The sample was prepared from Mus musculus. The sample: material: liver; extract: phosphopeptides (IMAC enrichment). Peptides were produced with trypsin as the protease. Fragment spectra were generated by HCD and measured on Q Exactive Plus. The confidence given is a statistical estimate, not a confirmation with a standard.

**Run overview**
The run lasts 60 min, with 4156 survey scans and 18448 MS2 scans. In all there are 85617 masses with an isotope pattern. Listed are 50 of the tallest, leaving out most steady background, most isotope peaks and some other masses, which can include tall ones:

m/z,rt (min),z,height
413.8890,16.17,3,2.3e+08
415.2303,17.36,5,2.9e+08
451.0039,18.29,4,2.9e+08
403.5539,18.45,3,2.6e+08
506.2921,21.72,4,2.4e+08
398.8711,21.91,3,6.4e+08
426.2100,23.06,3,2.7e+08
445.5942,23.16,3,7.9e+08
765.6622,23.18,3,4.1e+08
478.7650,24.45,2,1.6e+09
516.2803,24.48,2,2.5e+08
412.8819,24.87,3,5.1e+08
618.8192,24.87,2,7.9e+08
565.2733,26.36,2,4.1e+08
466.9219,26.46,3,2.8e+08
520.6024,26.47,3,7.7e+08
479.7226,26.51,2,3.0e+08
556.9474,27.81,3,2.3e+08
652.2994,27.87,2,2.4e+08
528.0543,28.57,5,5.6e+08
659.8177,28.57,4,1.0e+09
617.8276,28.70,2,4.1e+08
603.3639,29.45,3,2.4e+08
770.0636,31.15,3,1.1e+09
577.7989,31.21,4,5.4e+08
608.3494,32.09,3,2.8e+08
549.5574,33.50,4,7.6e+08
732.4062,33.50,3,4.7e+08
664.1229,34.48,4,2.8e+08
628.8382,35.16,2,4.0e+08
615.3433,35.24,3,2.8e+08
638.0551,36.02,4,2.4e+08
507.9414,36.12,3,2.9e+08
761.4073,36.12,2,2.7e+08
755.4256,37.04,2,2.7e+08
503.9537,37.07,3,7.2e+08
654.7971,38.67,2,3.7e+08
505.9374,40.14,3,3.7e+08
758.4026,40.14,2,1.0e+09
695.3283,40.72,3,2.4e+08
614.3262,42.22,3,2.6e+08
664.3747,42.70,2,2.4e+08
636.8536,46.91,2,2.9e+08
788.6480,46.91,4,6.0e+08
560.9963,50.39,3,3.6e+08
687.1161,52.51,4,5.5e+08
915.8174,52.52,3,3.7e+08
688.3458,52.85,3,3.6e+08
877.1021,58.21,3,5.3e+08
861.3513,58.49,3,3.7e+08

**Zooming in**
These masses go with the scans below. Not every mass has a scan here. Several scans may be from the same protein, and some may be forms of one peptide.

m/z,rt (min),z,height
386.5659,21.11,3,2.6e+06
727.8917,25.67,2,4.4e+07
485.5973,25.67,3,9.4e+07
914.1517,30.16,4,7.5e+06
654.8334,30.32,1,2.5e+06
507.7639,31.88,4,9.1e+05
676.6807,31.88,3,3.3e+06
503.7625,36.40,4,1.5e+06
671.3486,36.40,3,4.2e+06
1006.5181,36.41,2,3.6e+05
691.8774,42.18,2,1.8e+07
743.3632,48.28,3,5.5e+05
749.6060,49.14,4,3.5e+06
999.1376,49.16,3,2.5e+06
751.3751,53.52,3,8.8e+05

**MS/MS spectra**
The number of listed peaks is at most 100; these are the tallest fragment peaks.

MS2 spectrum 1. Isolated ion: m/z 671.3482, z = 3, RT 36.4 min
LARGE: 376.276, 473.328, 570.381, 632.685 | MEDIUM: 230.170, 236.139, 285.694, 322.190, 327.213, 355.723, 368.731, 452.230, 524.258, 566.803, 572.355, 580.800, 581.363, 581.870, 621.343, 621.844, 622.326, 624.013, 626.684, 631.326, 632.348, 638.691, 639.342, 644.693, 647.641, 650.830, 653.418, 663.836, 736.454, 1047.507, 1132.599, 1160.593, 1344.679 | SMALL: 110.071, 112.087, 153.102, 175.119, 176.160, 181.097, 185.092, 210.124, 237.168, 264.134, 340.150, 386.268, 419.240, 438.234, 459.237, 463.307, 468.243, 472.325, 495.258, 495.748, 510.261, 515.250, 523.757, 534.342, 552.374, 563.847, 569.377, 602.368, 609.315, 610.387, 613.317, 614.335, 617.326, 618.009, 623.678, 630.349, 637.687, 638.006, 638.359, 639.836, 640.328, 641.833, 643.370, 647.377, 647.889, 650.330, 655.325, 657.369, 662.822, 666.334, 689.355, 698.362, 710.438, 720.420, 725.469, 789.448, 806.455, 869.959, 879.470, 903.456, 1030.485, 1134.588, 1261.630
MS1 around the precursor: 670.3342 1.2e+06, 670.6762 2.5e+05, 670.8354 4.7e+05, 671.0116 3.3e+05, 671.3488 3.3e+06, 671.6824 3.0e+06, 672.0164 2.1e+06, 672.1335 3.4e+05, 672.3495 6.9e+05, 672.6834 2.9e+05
Interpreted peaks:
376.276 → y(1) +K[TMT6plex]
473.328 → y(2) +P
237.168 → y(2)^2
570.381 → y(3) +P
285.694 → y(3)^2
386.268 → b(1) +[TMT6plex]-R
643.370 → b(3) +QE
322.190 → b(3)^2
903.456 → b(5) +ME
452.230 → b(5)^2
495.748 → b(6)^2 +S
1047.507 → b(7) +G
524.258 → b(7)^2
1160.593 → b(8) +I
580.800 → b(8)^2
1261.630 → b(9) +T
631.326 → b(9)^2
552.374 → y(3)-18
653.418 → y(4)-98
327.213 → y(4)-98^2
1030.485 → b(7)-17
515.250 → b(7)-18^2
1344.679 → b(10)-98
1132.599 → a(8)
638.691 → p-98^3
112.087 → imm(R-17)
230.170 → tag ion
Likeliest peptide: [TMT6plex]-RQEMESGITT[Phospho]PPK[TMT6plex]
Confidence: 0.99
Other contenders: none
Source protein: Neurofibromin (Nf1, Q04690)

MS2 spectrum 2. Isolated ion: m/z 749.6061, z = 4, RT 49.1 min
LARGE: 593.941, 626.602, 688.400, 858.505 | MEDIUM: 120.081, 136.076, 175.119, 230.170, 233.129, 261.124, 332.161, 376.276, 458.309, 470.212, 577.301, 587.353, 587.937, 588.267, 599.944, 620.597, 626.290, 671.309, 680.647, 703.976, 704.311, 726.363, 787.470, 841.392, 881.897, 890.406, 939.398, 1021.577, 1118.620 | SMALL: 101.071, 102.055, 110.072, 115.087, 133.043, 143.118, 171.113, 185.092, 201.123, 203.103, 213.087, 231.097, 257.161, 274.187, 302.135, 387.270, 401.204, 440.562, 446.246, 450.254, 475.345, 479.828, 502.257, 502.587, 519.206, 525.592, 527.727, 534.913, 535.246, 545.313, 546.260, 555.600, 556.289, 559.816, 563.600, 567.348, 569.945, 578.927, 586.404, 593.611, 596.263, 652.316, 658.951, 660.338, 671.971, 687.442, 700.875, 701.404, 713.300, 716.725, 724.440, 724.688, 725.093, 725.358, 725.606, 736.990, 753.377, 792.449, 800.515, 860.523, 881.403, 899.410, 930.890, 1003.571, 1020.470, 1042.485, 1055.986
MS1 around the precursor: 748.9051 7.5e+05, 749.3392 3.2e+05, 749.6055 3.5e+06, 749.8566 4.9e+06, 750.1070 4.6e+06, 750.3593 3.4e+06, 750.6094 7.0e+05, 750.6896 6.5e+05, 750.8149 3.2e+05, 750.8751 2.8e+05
Interpreted peaks:
175.119 → y(1) +R
274.187 → y(2) +V
387.270 → y(3) +I
458.309 → y(4) +A
587.353 → y(5) +E
688.400 → y(6) +T
787.470 → y(7) +V
858.505 → y(8) +A
1021.577 → y(9) +Y
1118.620 → y(10) +P
559.816 → y(10)^2
450.254 → b(2) +[TMT6plex]-GY
726.363 → b(4) +FE
841.392 → b(5) +D
577.301 → b(7)^2 +RR
534.913 → b(11)^3
939.398 → b(13)^2 +C[Carbamidomethyl]D
626.602 → b(13)^3
658.951 → b(14)^3 +P
713.300 → b(15)^3 +Y
736.990 → b(16)^3 +A
257.161 → y(2)-17
1003.571 → y(9)-18
660.338 → b(9)-98^2
890.406 → b(13)-98^2
930.890 → b(13)-17^2
1020.470 → b(15)-98^2
1055.986 → b(16)-98^2
143.118 → internal AV-28
171.113 → internal AV
185.092 → internal DP-28
201.123 → internal VT
203.103 → internal TE-28
213.087 → internal DP
231.097 → internal TE
233.129 → internal PY-28
261.124 → internal PY
302.135 → internal TEA
332.161 → internal PYA
401.204 → internal AVTE
102.055 → imm(E)
120.081 → imm(F)
133.043 → imm(C(cam))
136.076 → imm(Y)
230.170 → tag ion
535.246 → b(11)^3 isotope
Likeliest peptide: [TMT6plex]-GYFEDRRPS[Phospho]ANC[Carbamidomethyl]DPYAVTEAIVR
Confidence: 0.99
Other contenders: none
Source protein: Glutamine synthetase (Glul, P15105)

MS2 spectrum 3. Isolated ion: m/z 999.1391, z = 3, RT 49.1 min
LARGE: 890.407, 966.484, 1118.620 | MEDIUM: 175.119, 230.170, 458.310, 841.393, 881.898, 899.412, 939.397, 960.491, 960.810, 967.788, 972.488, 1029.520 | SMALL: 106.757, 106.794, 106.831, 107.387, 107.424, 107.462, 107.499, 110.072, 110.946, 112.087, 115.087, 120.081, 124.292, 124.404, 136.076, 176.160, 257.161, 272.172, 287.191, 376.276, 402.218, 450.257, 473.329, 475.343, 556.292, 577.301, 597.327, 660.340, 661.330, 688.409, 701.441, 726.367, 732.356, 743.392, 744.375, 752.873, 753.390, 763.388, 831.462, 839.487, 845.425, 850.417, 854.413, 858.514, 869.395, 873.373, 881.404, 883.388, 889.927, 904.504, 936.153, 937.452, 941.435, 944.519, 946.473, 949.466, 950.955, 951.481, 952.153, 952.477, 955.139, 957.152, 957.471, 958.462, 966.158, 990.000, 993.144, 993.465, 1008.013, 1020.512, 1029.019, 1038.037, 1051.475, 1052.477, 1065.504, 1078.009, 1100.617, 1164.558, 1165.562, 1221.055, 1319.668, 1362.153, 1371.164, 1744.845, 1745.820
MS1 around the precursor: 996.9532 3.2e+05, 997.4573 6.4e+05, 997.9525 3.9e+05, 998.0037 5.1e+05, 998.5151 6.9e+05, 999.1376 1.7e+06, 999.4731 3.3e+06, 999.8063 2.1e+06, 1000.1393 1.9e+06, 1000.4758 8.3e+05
Same neutral mass as scan 2, at another charge and at about the same time. Shared peaks include scan 2's b(5), b(7)^2, b(13)^2, y(1), y(4), y(6), y(8) and y(10).
Interpreted peaks:
175.119 → y(1) +R
458.310 → y(4) +AIV
688.409 → y(6) +TE
858.514 → y(8) +AV
1118.620 → y(10) +PY
873.373 → y(15)^2
1078.009 → y(18)^2 +RRP
287.191 → b(1) +[TMT6plex]-G
450.257 → b(2) +Y
597.327 → b(3) +F
726.367 → b(4) +E
841.393 → b(5) +D
577.301 → b(7)^2 +RR
881.898 → b(12)^2
939.397 → b(13)^2 +D
257.161 → y(2)-17
1100.617 → y(10)-18
1744.845 → y(16)-98
1029.019 → y(18)-98^2
1319.668 → b(9)-98
660.340 → b(9)-98^2
752.873 → b(11)-98^2
890.407 → b(13)-98^2
1362.153 → b(22)-98^2
966.484 → p-98^3
993.144 → p-18^3
993.465 → p-17^3
112.087 → imm(R-17)
120.081 → imm(F)
136.076 → imm(Y)
230.170 → tag ion
1029.520 → y(18)-98^2 isotope
Likeliest peptide: [TMT6plex]-GYFEDRRPS[Phospho]ANC[Carbamidomethyl]DPYAVTEAIVR
Confidence: 0.99
Other contenders: none
Source protein: Glutamine synthetase (Glul, P15105)

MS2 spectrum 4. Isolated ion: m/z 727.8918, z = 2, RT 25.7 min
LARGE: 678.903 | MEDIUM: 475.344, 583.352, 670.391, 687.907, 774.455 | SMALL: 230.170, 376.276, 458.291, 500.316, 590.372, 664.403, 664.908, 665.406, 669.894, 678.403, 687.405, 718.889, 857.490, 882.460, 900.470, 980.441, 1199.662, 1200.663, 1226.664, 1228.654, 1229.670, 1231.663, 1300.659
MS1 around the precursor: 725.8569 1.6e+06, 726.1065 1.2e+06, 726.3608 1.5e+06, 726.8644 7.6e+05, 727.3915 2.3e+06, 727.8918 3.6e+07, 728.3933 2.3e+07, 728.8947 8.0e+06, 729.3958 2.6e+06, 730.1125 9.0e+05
Interpreted peaks:
376.276 → y(1) +K[TMT6plex]
475.344 → y(2) +V
590.372 → y(3) +D
774.455 → y(5) +PS
500.316 → b(2) +[TMT6plex]-NR
980.441 → b(6)
857.490 → y(6)-98
583.352 → b(3)-98
882.460 → b(6)-98
678.903 → p-98^2
718.889 → p-18^2
230.170 → tag ion
Likeliest peptide: [TMT6plex]-NRT[Phospho]PSDVK[TMT6plex]
Confidence: 0.98
Other contenders: none
Source protein: Acidic leucine-rich nuclear phosphoprotein 32 family member A (Anp32a, O35381) (or a close relative)

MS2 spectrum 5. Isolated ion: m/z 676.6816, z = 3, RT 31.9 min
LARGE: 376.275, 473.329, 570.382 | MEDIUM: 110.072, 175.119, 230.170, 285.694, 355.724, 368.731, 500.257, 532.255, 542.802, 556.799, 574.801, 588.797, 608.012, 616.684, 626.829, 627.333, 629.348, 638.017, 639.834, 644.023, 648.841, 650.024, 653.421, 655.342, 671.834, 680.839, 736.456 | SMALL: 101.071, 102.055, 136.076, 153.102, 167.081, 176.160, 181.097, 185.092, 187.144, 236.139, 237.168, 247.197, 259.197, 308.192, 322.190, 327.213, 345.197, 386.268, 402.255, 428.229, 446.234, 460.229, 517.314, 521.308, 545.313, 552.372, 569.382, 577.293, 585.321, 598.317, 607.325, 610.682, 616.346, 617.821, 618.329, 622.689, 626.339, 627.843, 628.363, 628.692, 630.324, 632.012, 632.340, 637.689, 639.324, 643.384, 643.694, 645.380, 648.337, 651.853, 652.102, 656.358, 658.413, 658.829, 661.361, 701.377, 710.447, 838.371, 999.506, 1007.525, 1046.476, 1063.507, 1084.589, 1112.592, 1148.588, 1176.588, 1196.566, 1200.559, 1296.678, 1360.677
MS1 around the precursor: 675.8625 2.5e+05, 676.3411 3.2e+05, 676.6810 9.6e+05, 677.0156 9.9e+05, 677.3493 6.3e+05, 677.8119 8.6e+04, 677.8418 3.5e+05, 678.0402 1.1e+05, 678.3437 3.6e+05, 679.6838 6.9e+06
Relative to scan 1, this peptide measures about 16.00 Da heavier. The peaks in common include that scan's b(1), b(3)^2, y(1), y(2), y(2)^2, y(3) and y(3)^2. Shifted by that mass, divided by the ion's charge: that scan's b(5)^2 to 460.229, b(7) to 1063.507, b(7)^2 to 532.255, b(8) to 1176.588, b(8)^2 to 588.797.
Interpreted peaks:
376.275 → y(1) +K[TMT6plex]
473.329 → y(2) +P
237.168 → y(2)^2
570.382 → y(3) +P
285.694 → y(3)^2
386.268 → b(1) +[TMT6plex]-R
322.190 → b(3)^2 +QE
460.229 → b(5)^2 +M[Oxidation]E
1063.507 → b(7) +SG
532.255 → b(7)^2
1176.588 → b(8) +I
588.797 → b(8)^2
639.324 → b(9)^2 +T
552.372 → y(3)-18
653.421 → y(4)-98
327.213 → y(4)-98^2
999.506 → b(7)-64
1046.476 → b(7)-17
1112.592 → b(8)-64
1360.677 → b(10)-98
680.839 → b(10)-98^2
1148.588 → a(8)
644.023 → p-98^3
655.342 → p-64^3
101.071 → imm(Q)
102.055 → imm(E)
230.170 → tag ion
Likeliest peptide: [TMT6plex]-RQEM[Oxidation]ESGITT[Phospho]PPK[TMT6plex]
Confidence: 0.99
Other contenders: none
Source protein: Neurofibromin (Nf1, Q04690)

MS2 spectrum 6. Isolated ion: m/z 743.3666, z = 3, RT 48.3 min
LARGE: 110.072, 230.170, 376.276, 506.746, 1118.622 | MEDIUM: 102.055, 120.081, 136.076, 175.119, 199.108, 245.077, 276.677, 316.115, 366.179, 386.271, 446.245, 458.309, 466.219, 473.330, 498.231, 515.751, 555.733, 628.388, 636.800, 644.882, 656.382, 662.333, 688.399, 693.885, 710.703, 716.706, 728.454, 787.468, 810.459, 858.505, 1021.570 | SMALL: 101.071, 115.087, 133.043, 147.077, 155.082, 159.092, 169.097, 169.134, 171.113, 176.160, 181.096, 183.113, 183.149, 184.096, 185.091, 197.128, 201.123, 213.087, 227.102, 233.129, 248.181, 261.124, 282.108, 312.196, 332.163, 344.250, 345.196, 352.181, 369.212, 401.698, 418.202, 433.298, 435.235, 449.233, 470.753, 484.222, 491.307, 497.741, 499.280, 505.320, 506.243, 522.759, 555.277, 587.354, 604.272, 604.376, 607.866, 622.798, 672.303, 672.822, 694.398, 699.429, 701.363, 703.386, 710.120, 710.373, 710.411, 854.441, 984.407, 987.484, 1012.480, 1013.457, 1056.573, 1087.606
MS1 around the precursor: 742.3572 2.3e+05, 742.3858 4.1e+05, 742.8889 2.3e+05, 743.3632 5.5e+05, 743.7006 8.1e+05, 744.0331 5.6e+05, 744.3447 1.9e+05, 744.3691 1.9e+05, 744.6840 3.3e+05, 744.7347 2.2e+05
Compared with scan 2, this peptide measures about 767.32 Da lighter. Recurring here: that scan's y(1), y(4), y(5), y(6), y(7), y(8), y(9) and y(10). Shifted by that mass, divided by the ion's charge: scan 2's b(13)^2 to 555.733 (b(7)^2 here).
Interpreted peaks:
175.119 → y(1) +R
458.309 → y(4) +AIV
587.354 → y(5) +E
688.399 → y(6) +T
787.468 → y(7) +V
858.505 → y(8) +A
1021.570 → y(9) +Y
1118.622 → y(10) +P
386.271 → b(1) +[TMT6plex]-R
418.202 → b(5)^2
555.733 → b(7)^2 +C[Carbamidomethyl]D
276.677 → b(3)-98^2
312.196 → b(4)-98^2
352.181 → b(4)-18^2
449.233 → b(6)-98^2
1012.480 → b(7)-98
506.746 → b(7)-98^2
555.277 → b(8)-98^2
636.800 → b(9)-98^2
710.703 → p-98^3
332.163 → internal PYA
102.055 → imm(E)
133.043 → imm(C(cam))
136.076 → imm(Y)
230.170 → tag ion
Likeliest peptide: [TMT6plex]-RPS[Phospho]ANC[Carbamidomethyl]DPYAVTEAIVR
Confidence: 0.99
Other contenders: none
Source protein: Glutamine synthetase (Glul, P15105)

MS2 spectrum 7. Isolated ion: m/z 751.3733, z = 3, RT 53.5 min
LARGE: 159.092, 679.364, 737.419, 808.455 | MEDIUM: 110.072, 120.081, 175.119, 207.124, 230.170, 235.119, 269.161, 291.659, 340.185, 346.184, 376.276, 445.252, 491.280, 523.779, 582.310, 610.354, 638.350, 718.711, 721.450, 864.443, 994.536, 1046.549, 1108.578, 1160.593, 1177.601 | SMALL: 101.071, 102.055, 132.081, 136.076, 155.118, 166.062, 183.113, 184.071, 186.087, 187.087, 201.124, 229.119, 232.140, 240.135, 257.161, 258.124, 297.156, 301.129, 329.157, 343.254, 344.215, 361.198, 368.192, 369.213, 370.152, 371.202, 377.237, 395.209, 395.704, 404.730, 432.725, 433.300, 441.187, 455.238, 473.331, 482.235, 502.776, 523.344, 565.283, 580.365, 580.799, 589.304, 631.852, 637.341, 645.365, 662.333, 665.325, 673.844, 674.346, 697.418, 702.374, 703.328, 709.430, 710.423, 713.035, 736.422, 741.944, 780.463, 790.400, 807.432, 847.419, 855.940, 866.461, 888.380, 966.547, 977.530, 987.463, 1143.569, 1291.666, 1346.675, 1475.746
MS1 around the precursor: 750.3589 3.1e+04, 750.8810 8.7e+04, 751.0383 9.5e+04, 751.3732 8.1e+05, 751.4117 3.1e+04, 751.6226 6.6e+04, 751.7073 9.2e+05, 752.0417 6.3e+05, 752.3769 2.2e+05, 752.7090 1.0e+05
Interpreted peaks:
175.119 → y(1) +R
232.140 → y(2) +G
346.184 → y(3) +N
445.252 → y(4) +V
582.310 → y(5) +H
291.659 → y(5)^2
679.364 → y(6) +P
340.185 → y(6)^2
864.443 → y(8) +GQ
432.725 → y(8)^2
977.530 → y(9) +L
377.237 → b(1) +[TMT6plex]-F
491.280 → b(3) +GG
638.350 → b(4) +F
737.419 → b(5) +V
808.455 → b(6) +A
994.536 → b(7) +W
1108.578 → b(8) +N
329.157 → y(3)-17
565.283 → y(5)-17
662.333 → y(6)-17
790.400 → y(7)-17
395.704 → y(7)-17^2
847.419 → y(8)-17
1046.549 → y(10)-98
523.779 → y(10)-98^2
1160.593 → y(11)-98
580.799 → y(11)-98^2
1346.675 → y(12)-98
673.844 → y(12)-98^2
1177.601 → b(9)-98
610.354 → a(4)
780.463 → a(6)
966.547 → a(7)
718.711 → p-98^3
186.087 → internal GQ
207.124 → internal PH-28
235.119 → internal PH
258.124 → internal AW
301.129 → internal WN
101.071 → imm(Q)
110.072 → imm(H)
120.081 → imm(F)
159.092 → imm(W)
230.170 → tag ion
674.346 → y(12)-98^2 isotope
Likeliest peptide: [TMT6plex]-FGGFVAWNS[Phospho]LGQPHVNGR
Confidence: 0.99
Other contenders: none
Source protein: Protein phosphatase Mn(2+)-dependent 1K (Ppm1k, Q8BXN7)

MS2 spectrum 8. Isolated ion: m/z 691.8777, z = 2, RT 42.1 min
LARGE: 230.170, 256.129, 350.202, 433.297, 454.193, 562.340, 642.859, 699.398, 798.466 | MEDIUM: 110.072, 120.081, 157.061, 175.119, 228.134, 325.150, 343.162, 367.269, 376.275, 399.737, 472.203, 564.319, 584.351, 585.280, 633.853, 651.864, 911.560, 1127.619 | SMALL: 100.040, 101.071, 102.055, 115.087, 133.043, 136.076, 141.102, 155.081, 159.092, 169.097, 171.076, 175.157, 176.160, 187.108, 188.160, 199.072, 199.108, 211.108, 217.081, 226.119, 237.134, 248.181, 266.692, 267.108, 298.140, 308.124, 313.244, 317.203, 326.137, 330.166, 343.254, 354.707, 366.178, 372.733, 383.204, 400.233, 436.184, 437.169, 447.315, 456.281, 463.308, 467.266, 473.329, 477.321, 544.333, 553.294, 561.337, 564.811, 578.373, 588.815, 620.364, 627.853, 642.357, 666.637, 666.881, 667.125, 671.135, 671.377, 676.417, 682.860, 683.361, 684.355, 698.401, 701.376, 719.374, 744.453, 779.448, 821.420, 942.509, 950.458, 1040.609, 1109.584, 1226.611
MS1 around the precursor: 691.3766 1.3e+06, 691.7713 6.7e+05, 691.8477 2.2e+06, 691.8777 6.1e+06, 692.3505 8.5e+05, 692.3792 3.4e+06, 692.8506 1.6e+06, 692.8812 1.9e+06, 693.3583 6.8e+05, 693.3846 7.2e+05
Interpreted peaks:
376.275 → y(1) +K[TMT6plex]
433.297 → y(2) +G
562.340 → y(3) +E
317.203 → b(1) +[TMT6plex]-S
821.420 → b(5)
950.458 → b(6) +E
544.333 → y(3)-18
683.361 → p-17^2
102.055 → imm(E)
230.170 → tag ion
Likeliest peptide: [TMT6plex]-SLMEMEGK[TMT6plex]
Confidence: 0.45
Other contenders: none
Source protein: Teashirt homolog 1 (Tshz1, Q5DTH5), if the peptide is right

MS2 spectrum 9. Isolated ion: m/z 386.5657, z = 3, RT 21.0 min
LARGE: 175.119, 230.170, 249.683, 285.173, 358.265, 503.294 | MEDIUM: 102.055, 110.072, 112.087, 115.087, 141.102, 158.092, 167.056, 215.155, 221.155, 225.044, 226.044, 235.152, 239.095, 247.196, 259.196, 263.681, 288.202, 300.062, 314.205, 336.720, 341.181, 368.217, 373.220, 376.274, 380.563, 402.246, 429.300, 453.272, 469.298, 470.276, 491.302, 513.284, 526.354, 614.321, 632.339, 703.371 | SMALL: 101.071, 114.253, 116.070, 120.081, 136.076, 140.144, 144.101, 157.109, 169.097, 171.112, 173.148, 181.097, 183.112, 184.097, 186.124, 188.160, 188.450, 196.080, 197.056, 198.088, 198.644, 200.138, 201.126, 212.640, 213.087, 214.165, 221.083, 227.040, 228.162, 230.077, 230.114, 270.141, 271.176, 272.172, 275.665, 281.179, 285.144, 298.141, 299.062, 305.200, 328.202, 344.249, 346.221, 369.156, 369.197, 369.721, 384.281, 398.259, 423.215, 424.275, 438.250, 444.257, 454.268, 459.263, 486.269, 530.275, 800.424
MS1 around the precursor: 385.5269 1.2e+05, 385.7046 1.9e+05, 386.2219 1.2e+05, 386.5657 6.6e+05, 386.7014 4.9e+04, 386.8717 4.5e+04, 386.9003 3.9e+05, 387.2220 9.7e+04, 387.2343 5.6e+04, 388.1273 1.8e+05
Interpreted peaks:
175.119 → y(1) +R
288.202 → y(2) +L
402.246 → y(3) +N
503.294 → y(4) +T
632.339 → y(5) +E
703.371 → y(6) +A
800.424 → y(7) +P
228.162 → b(2)^2 +K[TMT6plex]P
526.354 → b(3) +A
263.681 → b(3)^2
328.202 → b(4)^2 +E
157.109 → y(1)-18
158.092 → y(1)-17
271.176 → y(2)-17
486.269 → y(4)-17
614.321 → y(5)-18
369.721 → b(5)-18^2
380.563 → p-18^3
298.141 → internal PAE
102.055 → imm(E)
112.087 → imm(R-17)
230.170 → tag ion
Likeliest peptide: K[TMT6plex]PAETNLR
Confidence: 0.55
Other contenders: [TMT6plex]-KPAETNLR, 0.40
The fragments leave the site open.
Source protein: Glutamine synthetase (Glul, P15105)

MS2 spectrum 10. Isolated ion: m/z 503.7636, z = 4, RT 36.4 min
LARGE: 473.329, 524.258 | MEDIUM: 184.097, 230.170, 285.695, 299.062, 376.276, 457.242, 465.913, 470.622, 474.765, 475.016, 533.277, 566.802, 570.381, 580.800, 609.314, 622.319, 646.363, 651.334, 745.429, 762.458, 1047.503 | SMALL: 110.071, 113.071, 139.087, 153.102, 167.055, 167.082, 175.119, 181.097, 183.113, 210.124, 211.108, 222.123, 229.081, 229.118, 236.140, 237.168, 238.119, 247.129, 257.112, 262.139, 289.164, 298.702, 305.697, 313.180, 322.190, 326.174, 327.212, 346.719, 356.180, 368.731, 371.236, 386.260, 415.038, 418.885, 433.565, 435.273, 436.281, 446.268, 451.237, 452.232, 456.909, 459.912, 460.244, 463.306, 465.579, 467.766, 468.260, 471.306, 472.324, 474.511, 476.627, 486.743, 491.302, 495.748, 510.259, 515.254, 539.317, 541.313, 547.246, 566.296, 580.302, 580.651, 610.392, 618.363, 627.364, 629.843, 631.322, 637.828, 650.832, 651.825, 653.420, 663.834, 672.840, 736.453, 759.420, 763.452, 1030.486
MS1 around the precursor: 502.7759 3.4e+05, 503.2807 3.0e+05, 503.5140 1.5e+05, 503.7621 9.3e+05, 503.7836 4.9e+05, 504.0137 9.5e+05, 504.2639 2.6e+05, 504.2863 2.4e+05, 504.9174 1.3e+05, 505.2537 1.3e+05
Same neutral mass as scan 1, at another charge and at about the same time. The peaks in common include that scan's b(7)^2, b(8)^2, b(9)^2, y(1), y(2), y(2)^2, y(3) and y(3)^2.
Interpreted peaks:
376.276 → y(1) +K[TMT6plex]
473.329 → y(2) +P
237.168 → y(2)^2
570.381 → y(3) +P
285.695 → y(3)^2
322.190 → b(3)^2 +[TMT6plex]-RQE
452.232 → b(5)^2 +ME
495.748 → b(6)^2 +S
1047.503 → b(7) +G
524.258 → b(7)^2
580.800 → b(8)^2 +I
631.322 → b(9)^2 +T
653.420 → y(4)-98
327.212 → y(4)-98^2
486.743 → b(6)-18^2
1030.486 → b(7)-17
515.254 → b(7)-18^2
622.319 → b(9)-18^2
672.840 → b(10)-98^2
230.170 → tag ion
Likeliest peptide: [TMT6plex]-RQEMESGITT[Phospho]PPK[TMT6plex]
Confidence: 0.95
Other contenders: none
Source protein: Neurofibromin (Nf1, Q04690)

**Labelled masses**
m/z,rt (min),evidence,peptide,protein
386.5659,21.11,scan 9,K[TMT6plex]PAETNLR (site uncertain),Glul
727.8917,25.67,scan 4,[TMT6plex]-NRT[Phospho]PSDVK[TMT6plex],Anp32a (or a close relative)
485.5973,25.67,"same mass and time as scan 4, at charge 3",[TMT6plex]-NRT[Phospho]PSDVK[TMT6plex],Anp32a (or a close relative)
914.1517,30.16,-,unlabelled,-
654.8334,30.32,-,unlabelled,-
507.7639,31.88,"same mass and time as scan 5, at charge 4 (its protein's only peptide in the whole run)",[TMT6plex]-RQEM[Oxidation]ESGITT[Phospho]PPK[TMT6plex],Nf1 (rests on one peptide)
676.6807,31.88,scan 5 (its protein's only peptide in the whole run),[TMT6plex]-RQEM[Oxidation]ESGITT[Phospho]PPK[TMT6plex],Nf1 (rests on one peptide)
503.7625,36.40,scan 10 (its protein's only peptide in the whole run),[TMT6plex]-RQEMESGITT[Phospho]PPK[TMT6plex],Nf1 (rests on one peptide)
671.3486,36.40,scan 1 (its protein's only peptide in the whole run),[TMT6plex]-RQEMESGITT[Phospho]PPK[TMT6plex],Nf1 (rests on one peptide)
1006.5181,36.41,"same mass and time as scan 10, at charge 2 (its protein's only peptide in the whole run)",[TMT6plex]-RQEMESGITT[Phospho]PPK[TMT6plex],Nf1 (rests on one peptide)
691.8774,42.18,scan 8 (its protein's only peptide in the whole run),[TMT6plex]-SLMEMEGK[TMT6plex] (only a guess),"Tshz1, if the peptide is right (rests on one peptide)"
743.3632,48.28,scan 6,[TMT6plex]-RPS[Phospho]ANC[Carbamidomethyl]DPYAVTEAIVR,Glul
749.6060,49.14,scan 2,[TMT6plex]-GYFEDRRPS[Phospho]ANC[Carbamidomethyl]DPYAVTEAIVR,Glul
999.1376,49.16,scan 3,[TMT6plex]-GYFEDRRPS[Phospho]ANC[Carbamidomethyl]DPYAVTEAIVR,Glul
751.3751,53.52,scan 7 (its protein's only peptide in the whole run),[TMT6plex]-FGGFVAWNS[Phospho]LGQPHVNGR,Ppm1k (rests on one peptide)

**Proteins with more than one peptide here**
- Scans 2, 3, 6 and 9: 3 peptides of Glutamine synthetase (Glul, P15105). These scans cover residues 107-114 and 335-357 of its 373 residues.